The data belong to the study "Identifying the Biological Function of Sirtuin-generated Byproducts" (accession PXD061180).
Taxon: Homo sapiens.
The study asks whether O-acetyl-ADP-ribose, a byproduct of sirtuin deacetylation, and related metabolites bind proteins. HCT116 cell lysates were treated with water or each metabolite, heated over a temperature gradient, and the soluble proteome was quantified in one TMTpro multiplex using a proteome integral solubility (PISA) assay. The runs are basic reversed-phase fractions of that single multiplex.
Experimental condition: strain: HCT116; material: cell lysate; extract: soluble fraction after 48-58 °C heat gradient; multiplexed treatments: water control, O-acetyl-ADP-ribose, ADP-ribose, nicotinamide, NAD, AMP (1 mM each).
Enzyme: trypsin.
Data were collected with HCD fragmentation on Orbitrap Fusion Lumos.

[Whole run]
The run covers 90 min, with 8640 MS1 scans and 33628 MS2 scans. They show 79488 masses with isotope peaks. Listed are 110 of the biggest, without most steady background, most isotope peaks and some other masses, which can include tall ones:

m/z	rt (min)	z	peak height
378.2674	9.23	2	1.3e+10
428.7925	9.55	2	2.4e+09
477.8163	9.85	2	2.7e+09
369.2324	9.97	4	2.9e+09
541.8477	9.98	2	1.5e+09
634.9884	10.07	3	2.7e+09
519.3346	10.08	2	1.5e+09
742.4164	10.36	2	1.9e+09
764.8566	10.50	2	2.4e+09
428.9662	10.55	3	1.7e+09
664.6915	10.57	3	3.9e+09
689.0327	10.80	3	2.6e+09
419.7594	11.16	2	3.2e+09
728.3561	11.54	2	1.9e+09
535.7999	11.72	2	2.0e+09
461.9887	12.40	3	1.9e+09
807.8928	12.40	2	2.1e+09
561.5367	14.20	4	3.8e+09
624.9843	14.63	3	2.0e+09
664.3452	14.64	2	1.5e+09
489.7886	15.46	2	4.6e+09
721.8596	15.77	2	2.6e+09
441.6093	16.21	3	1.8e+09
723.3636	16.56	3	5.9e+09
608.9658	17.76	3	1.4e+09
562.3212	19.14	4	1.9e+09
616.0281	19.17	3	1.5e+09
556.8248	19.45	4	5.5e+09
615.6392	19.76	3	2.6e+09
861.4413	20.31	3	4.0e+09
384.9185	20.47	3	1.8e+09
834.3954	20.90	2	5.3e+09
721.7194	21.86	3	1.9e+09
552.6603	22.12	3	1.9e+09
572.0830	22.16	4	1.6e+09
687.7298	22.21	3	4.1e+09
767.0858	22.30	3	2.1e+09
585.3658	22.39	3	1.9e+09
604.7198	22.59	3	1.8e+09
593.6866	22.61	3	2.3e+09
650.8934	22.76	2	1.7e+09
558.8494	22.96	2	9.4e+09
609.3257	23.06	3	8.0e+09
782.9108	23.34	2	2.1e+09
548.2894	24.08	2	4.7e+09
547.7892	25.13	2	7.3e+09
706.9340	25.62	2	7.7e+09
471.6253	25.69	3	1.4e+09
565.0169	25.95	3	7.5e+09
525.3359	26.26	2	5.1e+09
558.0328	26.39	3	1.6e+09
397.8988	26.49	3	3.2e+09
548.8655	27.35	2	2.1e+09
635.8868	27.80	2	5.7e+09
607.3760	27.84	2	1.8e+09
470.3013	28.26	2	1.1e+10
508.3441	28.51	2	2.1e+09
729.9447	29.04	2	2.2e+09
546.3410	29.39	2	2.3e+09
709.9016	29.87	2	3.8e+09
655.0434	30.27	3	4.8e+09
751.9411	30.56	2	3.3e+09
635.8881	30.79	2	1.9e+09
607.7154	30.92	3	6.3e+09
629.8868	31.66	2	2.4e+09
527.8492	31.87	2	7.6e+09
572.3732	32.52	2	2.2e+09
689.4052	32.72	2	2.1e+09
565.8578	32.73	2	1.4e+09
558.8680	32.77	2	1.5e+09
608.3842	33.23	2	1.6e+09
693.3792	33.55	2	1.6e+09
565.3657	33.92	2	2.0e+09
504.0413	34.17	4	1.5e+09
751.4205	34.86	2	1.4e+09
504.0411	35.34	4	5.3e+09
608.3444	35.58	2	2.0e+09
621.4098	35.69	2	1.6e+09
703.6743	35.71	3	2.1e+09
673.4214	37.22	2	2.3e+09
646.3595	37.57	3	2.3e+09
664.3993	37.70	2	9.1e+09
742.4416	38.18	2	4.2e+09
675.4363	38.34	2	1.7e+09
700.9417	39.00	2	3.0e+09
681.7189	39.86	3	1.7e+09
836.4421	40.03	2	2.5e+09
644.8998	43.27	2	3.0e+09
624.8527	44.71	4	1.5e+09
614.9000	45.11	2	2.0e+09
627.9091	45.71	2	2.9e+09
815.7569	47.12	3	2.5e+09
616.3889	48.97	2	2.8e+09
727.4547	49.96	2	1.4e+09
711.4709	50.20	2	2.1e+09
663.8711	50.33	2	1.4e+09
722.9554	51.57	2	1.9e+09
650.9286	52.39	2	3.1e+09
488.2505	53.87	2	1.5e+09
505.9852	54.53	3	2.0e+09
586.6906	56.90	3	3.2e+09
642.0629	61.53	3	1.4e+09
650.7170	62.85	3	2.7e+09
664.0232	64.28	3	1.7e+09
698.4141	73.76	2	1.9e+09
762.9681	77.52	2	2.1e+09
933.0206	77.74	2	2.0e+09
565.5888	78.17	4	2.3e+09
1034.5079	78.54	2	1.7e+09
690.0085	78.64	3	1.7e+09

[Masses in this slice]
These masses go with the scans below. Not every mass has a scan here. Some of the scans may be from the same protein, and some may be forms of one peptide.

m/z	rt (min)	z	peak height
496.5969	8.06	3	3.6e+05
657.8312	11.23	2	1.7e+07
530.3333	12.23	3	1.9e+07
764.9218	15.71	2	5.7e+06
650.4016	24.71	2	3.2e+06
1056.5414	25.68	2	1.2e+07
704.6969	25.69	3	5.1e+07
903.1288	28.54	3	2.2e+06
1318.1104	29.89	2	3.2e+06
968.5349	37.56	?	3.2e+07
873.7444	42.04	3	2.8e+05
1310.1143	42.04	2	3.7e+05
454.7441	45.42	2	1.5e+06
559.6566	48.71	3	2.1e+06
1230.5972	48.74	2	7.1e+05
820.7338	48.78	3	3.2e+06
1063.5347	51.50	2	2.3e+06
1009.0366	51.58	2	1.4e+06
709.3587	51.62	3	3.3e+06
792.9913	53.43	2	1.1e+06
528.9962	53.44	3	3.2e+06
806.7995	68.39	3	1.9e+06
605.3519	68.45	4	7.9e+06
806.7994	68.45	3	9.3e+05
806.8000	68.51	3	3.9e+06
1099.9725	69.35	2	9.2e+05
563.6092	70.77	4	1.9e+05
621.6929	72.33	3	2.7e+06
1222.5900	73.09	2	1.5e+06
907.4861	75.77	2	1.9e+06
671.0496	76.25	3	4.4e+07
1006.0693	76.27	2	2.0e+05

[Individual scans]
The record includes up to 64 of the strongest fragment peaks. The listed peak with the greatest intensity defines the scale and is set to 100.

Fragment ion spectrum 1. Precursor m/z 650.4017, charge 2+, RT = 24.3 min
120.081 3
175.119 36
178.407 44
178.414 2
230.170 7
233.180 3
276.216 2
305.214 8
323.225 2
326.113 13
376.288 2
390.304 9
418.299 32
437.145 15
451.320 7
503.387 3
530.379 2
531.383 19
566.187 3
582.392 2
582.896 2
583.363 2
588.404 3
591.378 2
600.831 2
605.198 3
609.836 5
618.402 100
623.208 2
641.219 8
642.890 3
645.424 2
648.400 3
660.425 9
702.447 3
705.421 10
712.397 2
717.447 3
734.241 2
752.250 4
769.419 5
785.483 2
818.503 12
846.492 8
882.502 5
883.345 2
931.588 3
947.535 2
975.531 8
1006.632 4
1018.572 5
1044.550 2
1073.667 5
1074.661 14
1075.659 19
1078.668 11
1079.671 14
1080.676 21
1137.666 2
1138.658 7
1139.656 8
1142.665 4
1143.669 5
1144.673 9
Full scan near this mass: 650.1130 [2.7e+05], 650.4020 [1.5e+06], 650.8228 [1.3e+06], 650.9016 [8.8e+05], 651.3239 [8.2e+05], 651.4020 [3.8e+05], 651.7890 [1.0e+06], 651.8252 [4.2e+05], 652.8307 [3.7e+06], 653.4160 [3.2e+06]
Peptide: [+304.2071]-LLGGGM[+15.9949]K[+304.2071], 99%
Source protein: Tetratricopeptide repeat protein 19, mitochondrial (TTC19, Q6DKK2)
Ions assigned:
y1	451.320
y4	712.397
y5	769.419
y6	882.502
b1	418.299
b2	531.383
b3	588.404
b4	645.424
b5	702.447
y3-64	591.378
y4-64	648.400
y5-64	705.421
y6-64	818.503
b6-64	785.483
a1	390.304
a2	503.387
parent-64^2	618.402
tag ion	305.214

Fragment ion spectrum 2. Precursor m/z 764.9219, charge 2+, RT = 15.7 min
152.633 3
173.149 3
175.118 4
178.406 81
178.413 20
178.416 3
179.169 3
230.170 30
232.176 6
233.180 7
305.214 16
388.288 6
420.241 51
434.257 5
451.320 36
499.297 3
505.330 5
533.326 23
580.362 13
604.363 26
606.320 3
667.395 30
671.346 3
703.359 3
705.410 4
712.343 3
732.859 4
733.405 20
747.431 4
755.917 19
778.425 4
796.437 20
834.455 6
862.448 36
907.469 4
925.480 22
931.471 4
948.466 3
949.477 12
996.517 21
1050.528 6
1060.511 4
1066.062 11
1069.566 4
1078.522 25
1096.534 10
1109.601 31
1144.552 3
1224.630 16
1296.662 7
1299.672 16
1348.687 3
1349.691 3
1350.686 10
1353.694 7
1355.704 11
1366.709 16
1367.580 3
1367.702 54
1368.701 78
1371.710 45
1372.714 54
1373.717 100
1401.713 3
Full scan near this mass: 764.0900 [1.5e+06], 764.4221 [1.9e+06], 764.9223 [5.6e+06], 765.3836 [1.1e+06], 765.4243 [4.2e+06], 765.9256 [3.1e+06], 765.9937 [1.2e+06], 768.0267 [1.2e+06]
Peptide: [+304.2071]-DLAEESEK[+304.2071], 99%
Source protein: Protein KHNYN (KHNYN, O15037)
Ions assigned:
y1	451.320
y2	580.362
y3	667.395
y4	796.437
y5	925.480
y6	996.517
y7	1109.601
b1	420.241
b2	533.326
b3	604.363
b4	733.405
b5	862.448
b6	949.477
b7	1078.522
y4-18	778.425
y5-18	907.469
b6-18	931.471
b7-18	1060.511
a2	505.330
a4	705.410
a5	834.455
a7	1050.528
parent-18^2	755.917
tag ion	305.214

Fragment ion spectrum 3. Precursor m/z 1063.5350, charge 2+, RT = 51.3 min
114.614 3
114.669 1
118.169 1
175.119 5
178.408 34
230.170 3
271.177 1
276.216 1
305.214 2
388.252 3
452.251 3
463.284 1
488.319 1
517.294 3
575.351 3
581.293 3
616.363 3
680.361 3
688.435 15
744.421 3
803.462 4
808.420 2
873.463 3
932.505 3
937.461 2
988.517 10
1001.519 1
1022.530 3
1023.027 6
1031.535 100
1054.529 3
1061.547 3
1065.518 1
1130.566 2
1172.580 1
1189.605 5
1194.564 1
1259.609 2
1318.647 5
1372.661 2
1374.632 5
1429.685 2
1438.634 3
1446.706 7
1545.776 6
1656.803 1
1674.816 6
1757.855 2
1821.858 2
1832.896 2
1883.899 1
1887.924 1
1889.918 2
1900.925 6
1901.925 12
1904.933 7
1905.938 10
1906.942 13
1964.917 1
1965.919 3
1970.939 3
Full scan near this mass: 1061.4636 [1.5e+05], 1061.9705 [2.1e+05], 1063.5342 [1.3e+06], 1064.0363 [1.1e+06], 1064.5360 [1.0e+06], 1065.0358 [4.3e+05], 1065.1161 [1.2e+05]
Peptide: [+304.2071]-M[+15.9949]EVQEQEEDISSLIR, 99%
Source protein: DNA-dependent protein kinase catalytic subunit (PRKDC, P78527)
Ions assigned:
y1	175.119
y4	488.319
y5	575.351
y6	688.435
y7	803.462
y8	932.505
y9	1061.547
y10	1189.605
y11	1318.647
y12	1446.706
y13	1545.776
y14	1674.816
b1	452.251
b2	581.293
b3	680.361
b4	808.420
b5	937.461
b6	1065.518
b7	1194.564
b9	1438.634
y2-17	271.177
y10-17	1172.580
y12-17	1429.685
y14-18	1656.803
b2-64	517.294
b3-64	616.363
b4-64	744.421
b5-64	873.463
b6-64	1001.519
b7-64	1130.566
b8-64	1259.609
b9-64	1374.632
parent-64^2	1031.535
parent-18^2	1054.529
tag ion	305.214

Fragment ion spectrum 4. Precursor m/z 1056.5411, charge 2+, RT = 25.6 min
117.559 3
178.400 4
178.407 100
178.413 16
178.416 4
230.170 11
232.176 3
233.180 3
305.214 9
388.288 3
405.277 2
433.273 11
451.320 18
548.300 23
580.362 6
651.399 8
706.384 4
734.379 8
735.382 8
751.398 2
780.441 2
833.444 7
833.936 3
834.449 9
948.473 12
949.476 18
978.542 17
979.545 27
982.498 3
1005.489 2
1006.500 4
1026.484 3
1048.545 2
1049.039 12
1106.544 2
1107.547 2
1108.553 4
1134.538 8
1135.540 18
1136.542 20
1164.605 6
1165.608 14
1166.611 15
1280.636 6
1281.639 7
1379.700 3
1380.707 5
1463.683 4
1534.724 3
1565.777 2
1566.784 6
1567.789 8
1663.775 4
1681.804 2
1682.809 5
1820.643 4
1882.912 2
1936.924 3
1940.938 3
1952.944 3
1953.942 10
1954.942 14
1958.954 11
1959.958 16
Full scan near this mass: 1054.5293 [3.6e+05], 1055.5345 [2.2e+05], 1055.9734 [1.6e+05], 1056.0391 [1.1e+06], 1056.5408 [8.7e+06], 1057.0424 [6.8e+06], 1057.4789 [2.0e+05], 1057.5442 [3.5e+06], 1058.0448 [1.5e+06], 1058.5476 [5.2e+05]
Peptide: [+304.2071]-QDWVDGEPTEAEK[+304.2071], 99%
Source protein: DNA-dependent protein kinase catalytic subunit (PRKDC, P78527)
Ions assigned:
y1	451.320
y2	580.362
y3	651.399
y4	780.441
y6	978.542
y8	1164.605
b1	433.273
b2	548.300
b3	734.379
b4	833.444
b5	948.473
b6	1005.489
b7	1134.538
a1	405.277
a3	706.384
a7	1106.544
tag ion	305.214
a7 isotope	1107.547

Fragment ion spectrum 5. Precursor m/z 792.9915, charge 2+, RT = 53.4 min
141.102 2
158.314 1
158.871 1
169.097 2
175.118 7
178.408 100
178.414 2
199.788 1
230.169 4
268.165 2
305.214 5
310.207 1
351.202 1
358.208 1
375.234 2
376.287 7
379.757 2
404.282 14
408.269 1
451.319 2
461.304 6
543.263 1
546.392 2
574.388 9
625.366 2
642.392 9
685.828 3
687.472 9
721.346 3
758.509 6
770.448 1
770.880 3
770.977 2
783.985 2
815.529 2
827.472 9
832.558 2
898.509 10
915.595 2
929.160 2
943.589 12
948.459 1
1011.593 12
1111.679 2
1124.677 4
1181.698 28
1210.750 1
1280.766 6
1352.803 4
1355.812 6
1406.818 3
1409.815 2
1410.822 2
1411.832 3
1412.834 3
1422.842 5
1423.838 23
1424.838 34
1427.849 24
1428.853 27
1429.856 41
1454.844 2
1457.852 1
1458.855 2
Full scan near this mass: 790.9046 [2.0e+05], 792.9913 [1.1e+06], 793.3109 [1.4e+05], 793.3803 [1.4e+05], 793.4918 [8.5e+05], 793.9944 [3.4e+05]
Peptide: [+304.2071]-VGLLAGQPAVTVR, 99%
Source protein: Serine/threonine-protein kinase SMG1 (SMG1, Q96Q15)
Ions assigned:
y1	175.118
y3	375.234
y6	642.392
y7	770.448
y8	827.472
y9	898.509
y10	1011.593
y11	1124.677
y12	1181.698
b1	404.282
b2	461.304
b3	574.388
b4	687.472
b5	758.509
b6	815.529
b7	943.589
b9	1111.679
b10	1210.750
y3-17	358.208
y6-17	625.366
a1	376.287
a3	546.392
a7	915.595
parent-18^2	783.985
int PAV	268.165
tag ion	305.214

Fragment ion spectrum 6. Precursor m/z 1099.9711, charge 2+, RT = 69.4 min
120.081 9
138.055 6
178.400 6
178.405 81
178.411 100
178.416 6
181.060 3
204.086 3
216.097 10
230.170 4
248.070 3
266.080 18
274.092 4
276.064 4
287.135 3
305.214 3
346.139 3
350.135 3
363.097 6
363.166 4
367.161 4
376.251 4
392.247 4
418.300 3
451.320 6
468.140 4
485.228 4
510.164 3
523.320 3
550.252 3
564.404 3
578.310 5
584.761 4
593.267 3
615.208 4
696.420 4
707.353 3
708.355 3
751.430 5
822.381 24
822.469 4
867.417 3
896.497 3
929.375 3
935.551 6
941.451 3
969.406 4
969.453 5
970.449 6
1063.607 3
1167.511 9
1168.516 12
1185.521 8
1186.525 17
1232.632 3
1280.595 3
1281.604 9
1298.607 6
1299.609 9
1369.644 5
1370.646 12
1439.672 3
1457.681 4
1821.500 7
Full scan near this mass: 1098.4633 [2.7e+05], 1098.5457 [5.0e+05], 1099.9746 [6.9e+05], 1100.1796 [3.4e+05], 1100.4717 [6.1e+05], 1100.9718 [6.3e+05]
Peptide: unidentified

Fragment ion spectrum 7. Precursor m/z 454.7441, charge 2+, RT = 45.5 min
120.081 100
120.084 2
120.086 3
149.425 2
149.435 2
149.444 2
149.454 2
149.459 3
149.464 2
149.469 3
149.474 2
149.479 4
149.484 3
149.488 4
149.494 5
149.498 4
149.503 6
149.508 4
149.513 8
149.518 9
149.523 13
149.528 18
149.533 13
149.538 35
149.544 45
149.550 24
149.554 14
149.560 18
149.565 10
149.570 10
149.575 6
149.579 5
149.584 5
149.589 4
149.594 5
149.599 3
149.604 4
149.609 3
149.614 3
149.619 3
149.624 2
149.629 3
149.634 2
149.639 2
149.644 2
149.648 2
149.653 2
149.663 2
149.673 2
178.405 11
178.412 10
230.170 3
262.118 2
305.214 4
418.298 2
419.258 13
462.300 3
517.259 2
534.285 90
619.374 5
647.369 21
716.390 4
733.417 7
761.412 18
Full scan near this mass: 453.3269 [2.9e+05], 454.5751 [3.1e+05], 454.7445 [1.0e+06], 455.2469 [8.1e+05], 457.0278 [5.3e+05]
Peptide: no confident match

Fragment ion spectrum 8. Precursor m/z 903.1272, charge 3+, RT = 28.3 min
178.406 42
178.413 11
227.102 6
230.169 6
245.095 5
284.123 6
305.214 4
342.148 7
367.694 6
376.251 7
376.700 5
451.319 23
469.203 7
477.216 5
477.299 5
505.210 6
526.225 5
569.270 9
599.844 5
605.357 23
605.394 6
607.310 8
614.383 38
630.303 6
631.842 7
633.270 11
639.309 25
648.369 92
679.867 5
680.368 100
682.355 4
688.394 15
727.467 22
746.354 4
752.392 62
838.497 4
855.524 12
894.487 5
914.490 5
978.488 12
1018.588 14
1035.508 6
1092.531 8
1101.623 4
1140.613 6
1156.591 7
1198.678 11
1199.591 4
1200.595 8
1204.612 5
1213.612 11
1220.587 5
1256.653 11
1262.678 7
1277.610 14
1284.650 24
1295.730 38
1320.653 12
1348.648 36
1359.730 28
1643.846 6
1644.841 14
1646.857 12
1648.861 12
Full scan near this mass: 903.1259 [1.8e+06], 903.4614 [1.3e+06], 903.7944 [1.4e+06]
Peptide: [+304.2071]-ATQM[+15.9949]PEGGQGAPPM[+15.9949]YQLYK[+304.2071], 99%
Source protein: DNA-dependent protein kinase catalytic subunit (PRKDC, P78527)
Ions assigned:
y1	451.319
y2	614.383
y3	727.467
y4	855.524
y5	1018.588
y7	1262.678
y7^2	631.842
y8	1359.730
y8^2	680.368
b1	376.251
b2	477.299
b3	605.357
b4	752.392
b6	978.488
b7	1035.508
b8	1092.531
b9	1220.587
b10	1277.610
b11	1348.648
y4-17	838.497
y6-64	1101.623
y7-64	1198.678
y7-64^2	599.844
y8-64	1295.730
y8-64^2	648.369
b4-64	688.394
b6-64	914.490
b9-64	1156.591
b10-64	1213.612
b11-64	1284.650
a11	1320.653
int PE	227.102
int M[+15.9949]P	245.095
int PEG	284.123
int PPM[+15.9949]	342.148
int PEGGQ	469.203
int PPM[+15.9949]Y	505.210
int PEGGQG	526.225
int PPM[+15.9949]YQ	633.270
int PPM[+15.9949]YQL	746.354
tag ion	305.214

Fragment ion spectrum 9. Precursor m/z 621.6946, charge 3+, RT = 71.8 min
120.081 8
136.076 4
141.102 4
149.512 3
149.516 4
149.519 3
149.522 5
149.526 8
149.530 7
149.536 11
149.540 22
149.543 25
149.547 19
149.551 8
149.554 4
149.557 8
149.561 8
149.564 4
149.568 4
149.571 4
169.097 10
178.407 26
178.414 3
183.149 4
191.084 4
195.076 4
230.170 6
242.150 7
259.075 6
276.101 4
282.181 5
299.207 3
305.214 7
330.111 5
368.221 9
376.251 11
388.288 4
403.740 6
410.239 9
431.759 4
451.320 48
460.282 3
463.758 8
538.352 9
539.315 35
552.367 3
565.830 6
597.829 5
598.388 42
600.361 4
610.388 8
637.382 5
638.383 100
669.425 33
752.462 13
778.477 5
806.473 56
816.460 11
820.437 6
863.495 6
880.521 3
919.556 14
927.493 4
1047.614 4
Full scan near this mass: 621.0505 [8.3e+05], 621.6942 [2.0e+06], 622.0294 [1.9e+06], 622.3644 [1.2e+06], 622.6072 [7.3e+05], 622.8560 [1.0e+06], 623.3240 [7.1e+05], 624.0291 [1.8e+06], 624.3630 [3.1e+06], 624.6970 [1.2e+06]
Peptide: [+304.2071]-AYVPALQM[+15.9949]AFK[+304.2071], 99%
Source protein: DNA-dependent protein kinase catalytic subunit (PRKDC, P78527)
Ions assigned:
y1	451.320
y2	598.388
y3	669.425
y4	816.460
b1	376.251
b2	539.315
b3	638.383
b5	806.473
b6	919.556
b7	1047.614
y4-64	752.462
y5-64	880.521
y5-17	927.493
a3	610.388
a5	778.477
parent-64^3	600.361
int PA-28	141.102
int PA	169.097
int LQ	242.150
int QM[+15.9949]	276.101
int PAL	282.181
int PALQ	410.239
immonium F	120.081
immonium Y	136.076
tag ion	305.214

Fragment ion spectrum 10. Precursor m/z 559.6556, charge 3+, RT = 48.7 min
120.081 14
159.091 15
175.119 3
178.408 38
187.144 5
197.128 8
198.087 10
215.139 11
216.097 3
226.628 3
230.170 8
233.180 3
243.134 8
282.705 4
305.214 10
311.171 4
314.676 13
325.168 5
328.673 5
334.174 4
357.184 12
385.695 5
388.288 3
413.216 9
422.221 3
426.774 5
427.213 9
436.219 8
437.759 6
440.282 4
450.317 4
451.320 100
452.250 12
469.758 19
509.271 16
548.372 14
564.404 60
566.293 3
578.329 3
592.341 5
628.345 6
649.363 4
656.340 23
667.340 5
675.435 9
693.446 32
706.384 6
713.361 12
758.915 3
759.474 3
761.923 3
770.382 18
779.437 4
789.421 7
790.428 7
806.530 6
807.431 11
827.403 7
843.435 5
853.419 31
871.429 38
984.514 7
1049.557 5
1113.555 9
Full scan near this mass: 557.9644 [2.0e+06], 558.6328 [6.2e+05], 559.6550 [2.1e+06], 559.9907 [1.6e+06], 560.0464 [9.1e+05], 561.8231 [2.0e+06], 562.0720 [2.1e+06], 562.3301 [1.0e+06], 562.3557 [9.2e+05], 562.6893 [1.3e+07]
Peptide: [+304.2071]-M[+15.9949]GFGGTLEIK[+304.2071], 99%
Source protein: Protein transport protein Sec23A (SEC23A, Q15436)
Ions assigned:
y1	451.320
y2	564.404
y2^2	282.705
y3	693.446
y4	806.530
b1	452.250
b2	509.271
b3	656.340
b4	713.361
b5	770.382
b6	871.429
b7	984.514
b8	1113.555
y3-18	675.435
b3-64	592.341
b4-64	649.363
b5-64	706.384
b6-64	807.431
b6-18	853.419
b8-64	1049.557
a3	628.345
a6	843.435
int TL-28	187.144
int TL-18	197.128
int GGT-18	198.087
int TL	215.139
int GGT	216.097
int LE	243.134
immonium F	120.081
tag ion	305.214

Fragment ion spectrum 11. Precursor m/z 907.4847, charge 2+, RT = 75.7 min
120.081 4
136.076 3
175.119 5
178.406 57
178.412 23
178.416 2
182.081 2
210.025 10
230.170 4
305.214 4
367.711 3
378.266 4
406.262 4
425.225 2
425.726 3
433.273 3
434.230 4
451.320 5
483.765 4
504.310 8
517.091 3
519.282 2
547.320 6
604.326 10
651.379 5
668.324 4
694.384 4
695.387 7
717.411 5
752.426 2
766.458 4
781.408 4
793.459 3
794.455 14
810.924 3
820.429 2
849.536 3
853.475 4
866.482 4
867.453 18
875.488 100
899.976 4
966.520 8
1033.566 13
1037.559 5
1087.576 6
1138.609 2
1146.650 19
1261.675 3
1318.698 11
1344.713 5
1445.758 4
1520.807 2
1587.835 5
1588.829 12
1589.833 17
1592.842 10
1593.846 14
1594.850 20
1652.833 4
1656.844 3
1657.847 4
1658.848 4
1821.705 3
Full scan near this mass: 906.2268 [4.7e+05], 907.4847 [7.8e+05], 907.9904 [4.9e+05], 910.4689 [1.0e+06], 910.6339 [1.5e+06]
Peptide: [+304.2071]-TM[+15.9949]DLPFLEASTLR, 90%
Source protein: 1-phosphatidylinositol 4,5-bisphosphate phosphodiesterase gamma-1 (PLCG1, P19174)
Ions assigned:
y1	175.119
y5	547.320
y9	1033.566
y10	1146.650
y11	1261.675
b1	406.262
b3	668.324
b4	781.408
b7	1138.609
y12-64	1344.713
b3-64	604.326
b4-64	717.411
a1	378.266
parent-64^2	875.488
immonium F	120.081
tag ion	305.214

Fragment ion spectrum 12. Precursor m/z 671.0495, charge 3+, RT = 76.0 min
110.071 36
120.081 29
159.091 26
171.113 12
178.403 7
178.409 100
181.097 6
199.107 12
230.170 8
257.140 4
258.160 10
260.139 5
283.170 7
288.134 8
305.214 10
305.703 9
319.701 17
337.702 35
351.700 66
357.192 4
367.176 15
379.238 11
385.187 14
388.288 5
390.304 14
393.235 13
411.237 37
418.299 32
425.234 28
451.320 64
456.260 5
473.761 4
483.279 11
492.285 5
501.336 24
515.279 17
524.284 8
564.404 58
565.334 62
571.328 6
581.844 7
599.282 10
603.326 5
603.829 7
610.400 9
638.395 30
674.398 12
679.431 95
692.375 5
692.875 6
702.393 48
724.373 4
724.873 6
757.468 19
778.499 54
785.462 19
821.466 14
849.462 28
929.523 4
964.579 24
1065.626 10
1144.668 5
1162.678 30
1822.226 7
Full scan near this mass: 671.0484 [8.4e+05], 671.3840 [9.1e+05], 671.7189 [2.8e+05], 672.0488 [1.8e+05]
Peptide: [+304.2071]-IM[+15.9949]HFPTWVDLK[+304.2071], 99%
Source protein: ATP-dependent RNA helicase DDX1 (DDX1, Q92499)
Ions assigned:
y1	451.320
y2	564.404
y3	679.431
y4	778.499
y5	964.579
y6	1065.626
y7	1162.678
y7^2	581.844
b1	418.299
b2	565.334
b3	702.393
b3^2	351.700
b4	849.462
b4^2	425.234
b5^2	473.761
b6^2	524.284
b9^2	724.373
y7-18	1144.668
b2-64	501.336
b3-64	638.395
b4-64	785.462
b6-18^2	515.279
a1	390.304
a3	674.398
a4	821.466
int PT-28	171.113
int PT-18	181.097
int PT	199.107
int TW-28	260.139
int TW	288.134
int PTW-18	367.176
int PTW	385.187
int PTWVD	599.282
immonium H	110.071
immonium F	120.081
immonium W	159.091
tag ion	305.214
b9^2 isotope	724.873

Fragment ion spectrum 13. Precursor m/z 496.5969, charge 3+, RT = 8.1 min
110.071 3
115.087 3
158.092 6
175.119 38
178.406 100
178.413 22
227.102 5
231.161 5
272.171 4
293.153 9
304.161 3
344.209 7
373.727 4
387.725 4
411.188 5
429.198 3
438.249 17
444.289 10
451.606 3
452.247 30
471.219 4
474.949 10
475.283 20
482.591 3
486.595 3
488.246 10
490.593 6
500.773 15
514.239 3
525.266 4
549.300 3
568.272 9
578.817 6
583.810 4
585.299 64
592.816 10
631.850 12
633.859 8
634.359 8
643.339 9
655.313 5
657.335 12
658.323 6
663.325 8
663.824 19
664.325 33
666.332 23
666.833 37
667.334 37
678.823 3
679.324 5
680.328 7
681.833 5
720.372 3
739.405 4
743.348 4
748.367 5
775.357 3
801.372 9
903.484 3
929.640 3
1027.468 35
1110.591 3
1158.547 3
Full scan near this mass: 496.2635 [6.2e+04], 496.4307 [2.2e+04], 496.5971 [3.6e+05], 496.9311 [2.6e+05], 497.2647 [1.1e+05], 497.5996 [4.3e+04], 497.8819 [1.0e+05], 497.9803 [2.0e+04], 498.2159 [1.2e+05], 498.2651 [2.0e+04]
Peptide: [+304.2071]-RPESEPPSER, 99%
Source protein: MARVEL domain-containing protein 3 (MARVELD3, Q96A59)
Ions assigned:
y1	175.119
y2	304.161
y4	488.246
y5	585.299
y5^2	293.153
y7	801.372
y9	1027.468
y9^2	514.239
b1^2	231.161
b3^2	344.209
b4^2	387.725
b5	903.484
b5^2	452.247
b6^2	500.773
b7^2	549.300
b8^2	592.816
b9^2	657.335
y1-17	158.092
y4-17	471.219
y5-17	568.272
b8-18^2	583.810
parent-18^3	490.593
int SEPP	411.188

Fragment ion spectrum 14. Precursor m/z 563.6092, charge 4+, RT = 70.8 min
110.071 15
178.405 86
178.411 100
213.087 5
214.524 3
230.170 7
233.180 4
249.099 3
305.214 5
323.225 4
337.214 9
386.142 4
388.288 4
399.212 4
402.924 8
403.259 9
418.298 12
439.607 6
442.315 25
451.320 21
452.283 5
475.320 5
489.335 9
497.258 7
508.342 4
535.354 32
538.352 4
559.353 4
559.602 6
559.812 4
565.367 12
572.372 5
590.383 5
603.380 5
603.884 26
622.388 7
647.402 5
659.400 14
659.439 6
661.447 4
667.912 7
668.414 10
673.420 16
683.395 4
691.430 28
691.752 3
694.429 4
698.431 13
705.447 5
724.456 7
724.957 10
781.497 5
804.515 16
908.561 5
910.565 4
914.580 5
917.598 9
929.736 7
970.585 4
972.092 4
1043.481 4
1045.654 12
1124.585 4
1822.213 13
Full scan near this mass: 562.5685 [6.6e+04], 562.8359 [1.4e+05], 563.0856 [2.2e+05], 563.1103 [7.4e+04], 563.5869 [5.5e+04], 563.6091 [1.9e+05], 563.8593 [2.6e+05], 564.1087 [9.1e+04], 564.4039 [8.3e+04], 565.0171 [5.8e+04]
Peptide: [+304.2071]-LATTILQHWK[+304.2071]K[+304.2071], 99%
Source protein: DNA-dependent protein kinase catalytic subunit (PRKDC, P78527)
Ions assigned:
y1	451.320
y2^2	442.315
y3^2	535.354
y4^2	603.884
y4^3	402.924
y5^2	667.912
y6^2	724.456
b1	418.298
b2	489.335
b3	590.383
b4	691.430
b5	804.515
b6	917.598
b7	1045.654
y5-17^2	659.400
y10-18^2	908.561
b3-18	572.372
b4-18	673.420
parent-17^4	559.353
immonium H	110.071
tag ion	305.214
y4^3 isotope	403.259
parent-17^4 isotope	559.602
y5^2 isotope	668.414
y6^2 isotope	724.957

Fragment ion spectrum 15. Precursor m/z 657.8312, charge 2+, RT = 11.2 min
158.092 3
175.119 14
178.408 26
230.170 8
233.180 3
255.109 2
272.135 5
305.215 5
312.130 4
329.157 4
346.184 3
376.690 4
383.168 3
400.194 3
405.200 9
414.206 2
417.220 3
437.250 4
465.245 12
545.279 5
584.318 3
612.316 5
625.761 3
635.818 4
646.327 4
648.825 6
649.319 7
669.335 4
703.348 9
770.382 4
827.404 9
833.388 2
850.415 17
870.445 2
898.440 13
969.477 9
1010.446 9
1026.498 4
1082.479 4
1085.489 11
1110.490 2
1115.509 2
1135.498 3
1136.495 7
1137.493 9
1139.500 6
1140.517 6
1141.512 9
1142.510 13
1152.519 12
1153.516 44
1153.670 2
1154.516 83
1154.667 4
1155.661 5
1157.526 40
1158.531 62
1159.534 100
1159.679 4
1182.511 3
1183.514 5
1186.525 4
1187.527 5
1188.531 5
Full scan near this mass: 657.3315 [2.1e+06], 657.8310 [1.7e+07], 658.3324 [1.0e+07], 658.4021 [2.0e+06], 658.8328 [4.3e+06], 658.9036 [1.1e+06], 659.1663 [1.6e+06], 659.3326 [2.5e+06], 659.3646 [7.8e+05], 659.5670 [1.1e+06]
Peptide: [+304.2071]-C[+57.0215]FGTGAAGNR, 99%
Source protein: DNA-dependent protein kinase catalytic subunit (PRKDC, P78527)
Ions assigned:
y1	175.119
y3	346.184
y4	417.220
y6	545.279
y7	646.327
y8	703.348
y9	850.415
b1	465.245
b2	612.316
b3	669.335
b4	770.382
b5	827.404
b6	898.440
b7	969.477
b8	1026.498
y1-17	158.092
y2-17	272.135
y3-17	329.157
y4-17	400.194
y9-17	833.388
a1	437.250
a2	584.318
a6	870.445
parent-18^2	648.825
parent-17^2	649.319
tag ion	305.215

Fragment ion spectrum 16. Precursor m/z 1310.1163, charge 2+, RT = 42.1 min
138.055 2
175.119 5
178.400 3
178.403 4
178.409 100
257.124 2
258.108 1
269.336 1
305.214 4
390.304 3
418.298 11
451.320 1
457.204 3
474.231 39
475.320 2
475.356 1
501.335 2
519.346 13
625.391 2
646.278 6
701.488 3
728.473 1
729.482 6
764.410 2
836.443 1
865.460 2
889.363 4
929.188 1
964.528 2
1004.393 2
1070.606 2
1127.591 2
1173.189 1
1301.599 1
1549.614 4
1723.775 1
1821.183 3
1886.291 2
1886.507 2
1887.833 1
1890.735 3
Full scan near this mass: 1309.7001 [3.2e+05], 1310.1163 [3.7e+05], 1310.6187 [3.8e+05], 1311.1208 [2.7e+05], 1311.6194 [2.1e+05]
Peptide: [+304.2071]-LTPLPEDNSMNVDQDGDPSDR, 90%
Source protein: DNA-dependent protein kinase catalytic subunit (PRKDC, P78527)
Ions assigned:
y1	175.119
y4	474.231
y6	646.278
y8	889.363
y9	1004.393
y14	1549.614
y17	1890.735
b1	418.298
b2	519.346
b4	729.482
b7	1070.606
y4-17	457.204
b2-18	501.335
a1	390.304
a4	701.488
parent-17^2	1301.599
tag ion	305.214

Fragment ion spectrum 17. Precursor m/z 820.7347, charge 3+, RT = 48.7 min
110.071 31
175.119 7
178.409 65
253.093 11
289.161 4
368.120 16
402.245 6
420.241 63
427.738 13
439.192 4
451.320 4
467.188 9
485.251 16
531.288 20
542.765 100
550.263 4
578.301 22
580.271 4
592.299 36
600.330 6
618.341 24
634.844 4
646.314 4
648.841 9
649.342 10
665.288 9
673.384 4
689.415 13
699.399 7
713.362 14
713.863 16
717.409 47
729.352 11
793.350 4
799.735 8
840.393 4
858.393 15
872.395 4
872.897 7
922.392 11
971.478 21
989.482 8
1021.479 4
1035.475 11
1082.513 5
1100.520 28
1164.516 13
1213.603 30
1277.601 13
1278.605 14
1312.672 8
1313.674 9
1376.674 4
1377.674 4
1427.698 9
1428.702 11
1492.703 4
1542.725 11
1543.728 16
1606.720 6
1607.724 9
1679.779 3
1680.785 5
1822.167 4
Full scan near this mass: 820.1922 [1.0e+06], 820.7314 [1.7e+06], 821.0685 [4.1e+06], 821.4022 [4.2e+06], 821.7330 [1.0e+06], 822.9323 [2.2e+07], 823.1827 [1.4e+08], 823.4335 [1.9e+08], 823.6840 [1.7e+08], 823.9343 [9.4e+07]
Peptide: [+304.2071]-DPTVHDDVLELEM[+15.9949]DELNR, 99%
Source protein: DNA-dependent protein kinase catalytic subunit (PRKDC, P78527)
Ions assigned:
y1	175.119
y2	289.161
y3	402.245
y4	531.288
y5	646.314
y6	793.350
y7	922.392
y8	1035.475
y9	1164.516
y10	1277.601
y11	1376.674
y13	1606.720
y14^2	872.395
b1	420.241
b3	618.341
b4	717.409
b5^2	427.738
b6^2	485.251
b7^2	542.765
b8^2	592.299
b9^2	648.841
b10^2	713.362
y6-64	729.352
y7-64	858.393
y8-64	971.478
y9-64	1100.520
y10-64	1213.603
y11-64	1312.672
y12-64	1427.698
y13-64	1542.725
y14-64	1679.779
y14-64^2	840.393
b3-18	600.330
b4-18	699.399
a4	689.415
int HD	253.093
int HDD	368.120
int VHDD	467.188
int PTVHD	550.263
int PTVHDD	665.288
immonium H	110.071
b9^2 isotope	649.342
b10^2 isotope	713.863
y14^2 isotope	872.897
y10 isotope	1278.605
y11-64 isotope	1313.674
y11 isotope	1377.674
y12-64 isotope	1428.702
y13-64 isotope	1543.728
y13 isotope	1607.724
y14-64 isotope	1680.785

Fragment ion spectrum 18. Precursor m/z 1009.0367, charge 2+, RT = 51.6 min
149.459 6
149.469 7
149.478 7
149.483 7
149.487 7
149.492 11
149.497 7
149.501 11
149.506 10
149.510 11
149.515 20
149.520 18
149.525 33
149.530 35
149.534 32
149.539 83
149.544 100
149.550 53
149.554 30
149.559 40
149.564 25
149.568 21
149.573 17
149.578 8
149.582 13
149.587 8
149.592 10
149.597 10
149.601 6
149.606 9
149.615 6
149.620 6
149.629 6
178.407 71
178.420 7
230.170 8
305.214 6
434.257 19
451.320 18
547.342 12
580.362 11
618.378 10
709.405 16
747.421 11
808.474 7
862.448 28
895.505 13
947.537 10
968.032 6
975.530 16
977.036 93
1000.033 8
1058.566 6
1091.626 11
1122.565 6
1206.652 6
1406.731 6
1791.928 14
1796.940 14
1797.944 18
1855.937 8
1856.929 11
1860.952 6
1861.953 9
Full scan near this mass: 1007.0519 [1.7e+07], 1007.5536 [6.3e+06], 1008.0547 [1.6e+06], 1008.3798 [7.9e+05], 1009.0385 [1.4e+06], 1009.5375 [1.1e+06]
Peptide: [+304.2071]-ELAEDIM[+15.9949]SVEEK[+304.2071], 90%
Source protein: Tetratricopeptide repeat protein 19, mitochondrial (TTC19, Q6DKK2)
Ions assigned:
y1	451.320
y2	580.362
y3	709.405
y4	808.474
y5	895.505
b1	434.257
b2	547.342
b3	618.378
b4	747.421
b5	862.448
b6	975.530
b7	1122.565
y7-64	1091.626
y8-64	1206.652
y10-64	1406.731
b7-64	1058.566
a6	947.537
parent-64^2	977.036
parent-18^2	1000.033
tag ion	305.214

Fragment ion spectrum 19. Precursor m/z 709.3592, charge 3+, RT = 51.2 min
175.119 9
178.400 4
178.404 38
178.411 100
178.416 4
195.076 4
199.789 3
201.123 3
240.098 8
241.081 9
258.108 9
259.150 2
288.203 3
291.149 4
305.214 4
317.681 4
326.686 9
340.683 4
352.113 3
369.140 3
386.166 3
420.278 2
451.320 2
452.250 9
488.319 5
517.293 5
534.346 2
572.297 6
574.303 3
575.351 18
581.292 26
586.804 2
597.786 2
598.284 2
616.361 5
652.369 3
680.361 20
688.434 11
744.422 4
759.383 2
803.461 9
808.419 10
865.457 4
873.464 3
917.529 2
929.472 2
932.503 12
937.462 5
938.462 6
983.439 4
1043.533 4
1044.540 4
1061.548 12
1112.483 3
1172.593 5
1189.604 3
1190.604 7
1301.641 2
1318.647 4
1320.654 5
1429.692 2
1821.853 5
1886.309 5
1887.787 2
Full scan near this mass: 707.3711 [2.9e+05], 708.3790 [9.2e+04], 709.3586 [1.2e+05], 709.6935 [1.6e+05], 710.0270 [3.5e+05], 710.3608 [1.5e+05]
The same neutral mass as scan 3, in a different charge state and at about the same time. The peaks in common include that scan's y4, y5, y6, y7, y8, y9, y10 and y11.
Peptide: [+304.2071]-M[+15.9949]EVQEQEEDISSLIR, 99%
Source protein: DNA-dependent protein kinase catalytic subunit (PRKDC, P78527)
Ions assigned:
y1	175.119
y2	288.203
y4	488.319
y5	575.351
y6	688.434
y7	803.461
y8	932.503
y9	1061.548
y10	1189.604
y11	1318.647
b1	452.250
b2	581.292
b3	680.361
b4	808.419
b5	937.462
y9-18	1043.533
y12-17	1429.692
b2-64	517.293
b3-64	616.361
b4-64	744.422
b5-64	873.464
b13-17	1821.853
a3	652.369
int QEQ	386.166
tag ion	305.214
b5 isotope	938.462
y9-18 isotope	1044.540

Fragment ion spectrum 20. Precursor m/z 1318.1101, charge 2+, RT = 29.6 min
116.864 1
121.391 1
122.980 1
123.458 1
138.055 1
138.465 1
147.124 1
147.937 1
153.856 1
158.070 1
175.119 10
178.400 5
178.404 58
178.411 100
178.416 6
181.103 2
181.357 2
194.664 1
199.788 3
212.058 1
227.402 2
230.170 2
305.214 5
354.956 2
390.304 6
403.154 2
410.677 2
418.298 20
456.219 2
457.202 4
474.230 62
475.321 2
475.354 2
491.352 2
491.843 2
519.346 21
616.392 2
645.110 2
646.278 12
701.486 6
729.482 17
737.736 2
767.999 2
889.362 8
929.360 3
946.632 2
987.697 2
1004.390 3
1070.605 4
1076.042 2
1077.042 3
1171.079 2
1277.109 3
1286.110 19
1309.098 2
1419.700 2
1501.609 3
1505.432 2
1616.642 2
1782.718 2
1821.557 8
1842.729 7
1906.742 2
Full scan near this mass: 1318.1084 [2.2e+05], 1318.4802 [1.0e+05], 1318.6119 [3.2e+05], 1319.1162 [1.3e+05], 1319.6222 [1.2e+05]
Compared with scan 16, the neutral mass is about 15.99 Da heavier. The peaks in common include scan 16's b2, b4, b7, y1, y4, y6, y8 and y9. Moved by the same mass: scan 16's y17 to 1906.742.
Peptide: [+304.2071]-LTPLPEDNSM[+15.9949]NVDQDGDPSDR, 99%
Source protein: DNA-dependent protein kinase catalytic subunit (PRKDC, P78527)
Ions assigned:
y1	175.119
y4	474.230
y6	646.278
y8	889.362
y9	1004.390
y17	1906.742
b1	418.298
b2	519.346
b3	616.392
b4	729.482
b7	1070.605
y4-18	456.219
y4-17	457.202
y14-64	1501.609
y15-64	1616.642
y17-64	1842.729
a1	390.304
a2	491.352
a4	701.486
parent-64^2	1286.110
parent-18^2	1309.098
tag ion	305.214

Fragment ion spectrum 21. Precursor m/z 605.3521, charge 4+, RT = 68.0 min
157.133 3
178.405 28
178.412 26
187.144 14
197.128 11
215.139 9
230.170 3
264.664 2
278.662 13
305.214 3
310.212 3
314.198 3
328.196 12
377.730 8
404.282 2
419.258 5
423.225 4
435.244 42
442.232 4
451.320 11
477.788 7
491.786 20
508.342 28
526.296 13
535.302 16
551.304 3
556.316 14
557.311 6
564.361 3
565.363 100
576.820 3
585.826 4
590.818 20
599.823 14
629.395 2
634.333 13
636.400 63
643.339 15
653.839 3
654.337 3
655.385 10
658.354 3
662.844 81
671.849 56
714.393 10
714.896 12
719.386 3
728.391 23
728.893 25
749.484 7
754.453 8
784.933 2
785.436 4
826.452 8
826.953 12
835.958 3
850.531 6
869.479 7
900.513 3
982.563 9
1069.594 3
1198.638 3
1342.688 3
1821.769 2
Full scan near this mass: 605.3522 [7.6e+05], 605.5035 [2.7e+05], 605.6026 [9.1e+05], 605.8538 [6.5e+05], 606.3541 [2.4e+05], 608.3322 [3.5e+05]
Peptide: [+304.2071]-NHVVDISESGLITIAGGK[+304.2071], 99%
Source protein: Glycerol-3-phosphate dehydrogenase, mitochondrial (GPD2, P43304)
Ions assigned:
y1	451.320
y2	508.342
y3	565.363
y4	636.400
y5	749.484
y6	850.531
b1	419.258
b2	556.316
b2^2	278.662
b3	655.385
b3^2	328.196
b4	754.453
b4^2	377.730
b5	869.479
b5^2	435.244
b6	982.563
b6^2	491.786
b7	1069.594
b7^2	535.302
b8	1198.638
b8^2	599.823
b9^2	643.339
b10	1342.688
b10^2	671.849
b11^2	728.391
b12^2	784.933
b7-18^2	526.296
b8-18^2	590.818
b9-18^2	634.333
b10-18^2	662.844
b11-18^2	719.386
b13-18^2	826.452
int IT-28	187.144
int IT-18	197.128
int IT	215.139
tag ion	305.214
b11^2 isotope	728.893
b12^2 isotope	785.436
b13-18^2 isotope	826.953

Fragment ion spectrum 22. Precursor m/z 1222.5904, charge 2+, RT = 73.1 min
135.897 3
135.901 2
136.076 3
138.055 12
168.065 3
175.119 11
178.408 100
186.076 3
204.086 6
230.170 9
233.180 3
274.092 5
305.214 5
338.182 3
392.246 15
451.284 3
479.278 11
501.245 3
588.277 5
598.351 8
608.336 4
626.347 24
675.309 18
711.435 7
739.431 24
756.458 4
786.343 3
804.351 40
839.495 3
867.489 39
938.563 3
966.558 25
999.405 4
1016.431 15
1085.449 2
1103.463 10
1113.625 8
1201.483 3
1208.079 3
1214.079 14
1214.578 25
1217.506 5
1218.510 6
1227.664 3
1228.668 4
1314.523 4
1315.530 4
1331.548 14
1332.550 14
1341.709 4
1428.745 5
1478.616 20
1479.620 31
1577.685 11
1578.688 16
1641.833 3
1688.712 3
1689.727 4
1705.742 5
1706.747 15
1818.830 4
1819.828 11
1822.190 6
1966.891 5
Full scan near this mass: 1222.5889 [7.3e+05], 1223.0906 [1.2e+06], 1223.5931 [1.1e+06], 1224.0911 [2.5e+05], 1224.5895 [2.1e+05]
Peptide: [+304.2071]-SSFLQVFNNSPDESSYYR, 99%
Source protein: Protein transport protein Sec23A (SEC23A, Q15436)
Ions assigned:
y1	175.119
y2	338.182
y3	501.245
y4	588.277
y5	675.309
y6	804.351
y8	1016.431
y9	1103.463
y10	1217.506
y11	1331.548
y12	1478.616
y13	1577.685
y14	1705.742
y15	1818.830
b1	392.246
b2	479.278
b3	626.347
b4	739.431
b5	867.489
b6	966.558
b7	1113.625
b8	1227.664
b9	1341.709
b10	1428.745
y6-18	786.343
y8-17	999.405
y9-18	1085.449
y11-17	1314.523
y14-17	1688.712
b3-18	608.336
a2	451.284
a3	598.351
a4	711.435
a5	839.495
a6	938.563
parent-17^2	1214.079
immonium Y	136.076
tag ion	305.214
parent-17^2 isotope	1214.578
y10 isotope	1218.510
b8 isotope	1228.668
y11-17 isotope	1315.530
y11 isotope	1332.550
y12 isotope	1479.620
y13 isotope	1578.688
y14-17 isotope	1689.727

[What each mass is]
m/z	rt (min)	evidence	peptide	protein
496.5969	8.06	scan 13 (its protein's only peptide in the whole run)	[+304.2071]-RPESEPPSER	MARVELD3 (rests on one peptide)
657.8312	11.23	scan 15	[+304.2071]-C[+57.0215]FGTGAAGNR	PRKDC
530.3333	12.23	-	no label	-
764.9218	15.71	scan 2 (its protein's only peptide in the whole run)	[+304.2071]-DLAEESEK[+304.2071]	KHNYN (rests on one peptide)
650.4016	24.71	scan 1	[+304.2071]-LLGGGM[+15.9949]K[+304.2071]	TTC19
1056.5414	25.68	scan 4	[+304.2071]-QDWVDGEPTEAEK[+304.2071]	PRKDC
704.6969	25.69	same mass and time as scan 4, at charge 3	[+304.2071]-QDWVDGEPTEAEK[+304.2071]	PRKDC
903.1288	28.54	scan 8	[+304.2071]-ATQM[+15.9949]PEGGQGAPPM[+15.9949]YQLYK[+304.2071]	PRKDC
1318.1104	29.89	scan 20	[+304.2071]-LTPLPEDNSM[+15.9949]NVDQDGDPSDR	PRKDC
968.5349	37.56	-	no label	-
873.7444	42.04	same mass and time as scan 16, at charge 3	[+304.2071]-LTPLPEDNSMNVDQDGDPSDR	PRKDC
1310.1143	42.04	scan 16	[+304.2071]-LTPLPEDNSMNVDQDGDPSDR	PRKDC
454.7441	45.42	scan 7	no label	-
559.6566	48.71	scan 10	[+304.2071]-M[+15.9949]GFGGTLEIK[+304.2071]	SEC23A
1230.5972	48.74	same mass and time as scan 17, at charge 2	[+304.2071]-DPTVHDDVLELEM[+15.9949]DELNR	PRKDC
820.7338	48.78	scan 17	[+304.2071]-DPTVHDDVLELEM[+15.9949]DELNR	PRKDC
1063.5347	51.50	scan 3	[+304.2071]-M[+15.9949]EVQEQEEDISSLIR	PRKDC
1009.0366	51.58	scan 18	[+304.2071]-ELAEDIM[+15.9949]SVEEK[+304.2071]	TTC19
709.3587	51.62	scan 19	[+304.2071]-M[+15.9949]EVQEQEEDISSLIR	PRKDC
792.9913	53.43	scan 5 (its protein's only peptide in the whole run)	[+304.2071]-VGLLAGQPAVTVR	SMG1 (rests on one peptide)
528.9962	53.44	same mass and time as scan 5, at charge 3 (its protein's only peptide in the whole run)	[+304.2071]-VGLLAGQPAVTVR	SMG1 (rests on one peptide)
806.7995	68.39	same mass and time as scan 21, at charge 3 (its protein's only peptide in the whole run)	[+304.2071]-NHVVDISESGLITIAGGK[+304.2071]	GPD2 (rests on one peptide)
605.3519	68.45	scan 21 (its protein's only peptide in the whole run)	[+304.2071]-NHVVDISESGLITIAGGK[+304.2071]	GPD2 (rests on one peptide)
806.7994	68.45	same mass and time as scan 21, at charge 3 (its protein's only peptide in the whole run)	[+304.2071]-NHVVDISESGLITIAGGK[+304.2071]	GPD2 (rests on one peptide)
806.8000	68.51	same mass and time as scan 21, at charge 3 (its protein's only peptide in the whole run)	[+304.2071]-NHVVDISESGLITIAGGK[+304.2071]	GPD2 (rests on one peptide)
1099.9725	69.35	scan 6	no label	-
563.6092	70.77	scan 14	[+304.2071]-LATTILQHWK[+304.2071]K[+304.2071]	PRKDC
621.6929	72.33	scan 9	[+304.2071]-AYVPALQM[+15.9949]AFK[+304.2071]	PRKDC
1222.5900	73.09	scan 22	[+304.2071]-SSFLQVFNNSPDESSYYR	SEC23A
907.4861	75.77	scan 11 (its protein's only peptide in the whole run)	[+304.2071]-TM[+15.9949]DLPFLEASTLR	PLCG1 (rests on one peptide)
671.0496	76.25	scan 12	[+304.2071]-IM[+15.9949]HFPTWVDLK[+304.2071]	DDX1
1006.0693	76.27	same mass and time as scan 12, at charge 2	[+304.2071]-IM[+15.9949]HFPTWVDLK[+304.2071]	DDX1

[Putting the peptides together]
- Scans 1 and 18: 2 peptides of Tetratricopeptide repeat protein 19, mitochondrial (TTC19, Q6DKK2). These scans cover residues 166-172 and 218-229 of its 380 residues.
- Scans 3, 4, 8, 9, 14, 15, 16, 17, 19 and 20: 8 peptides of DNA-dependent protein kinase catalytic subunit (PRKDC, P78527). These scans cover residues 747-757, 945-963, 1312-1321, 1618-1628, 2073-2090, 2979-2991 and 3197-3232 of its 4128 residues.
- Scans 10 and 22: 2 peptides of Protein transport protein Sec23A (SEC23A, Q15436). These scans cover residues 400-409 and 587-604 of its 765 residues.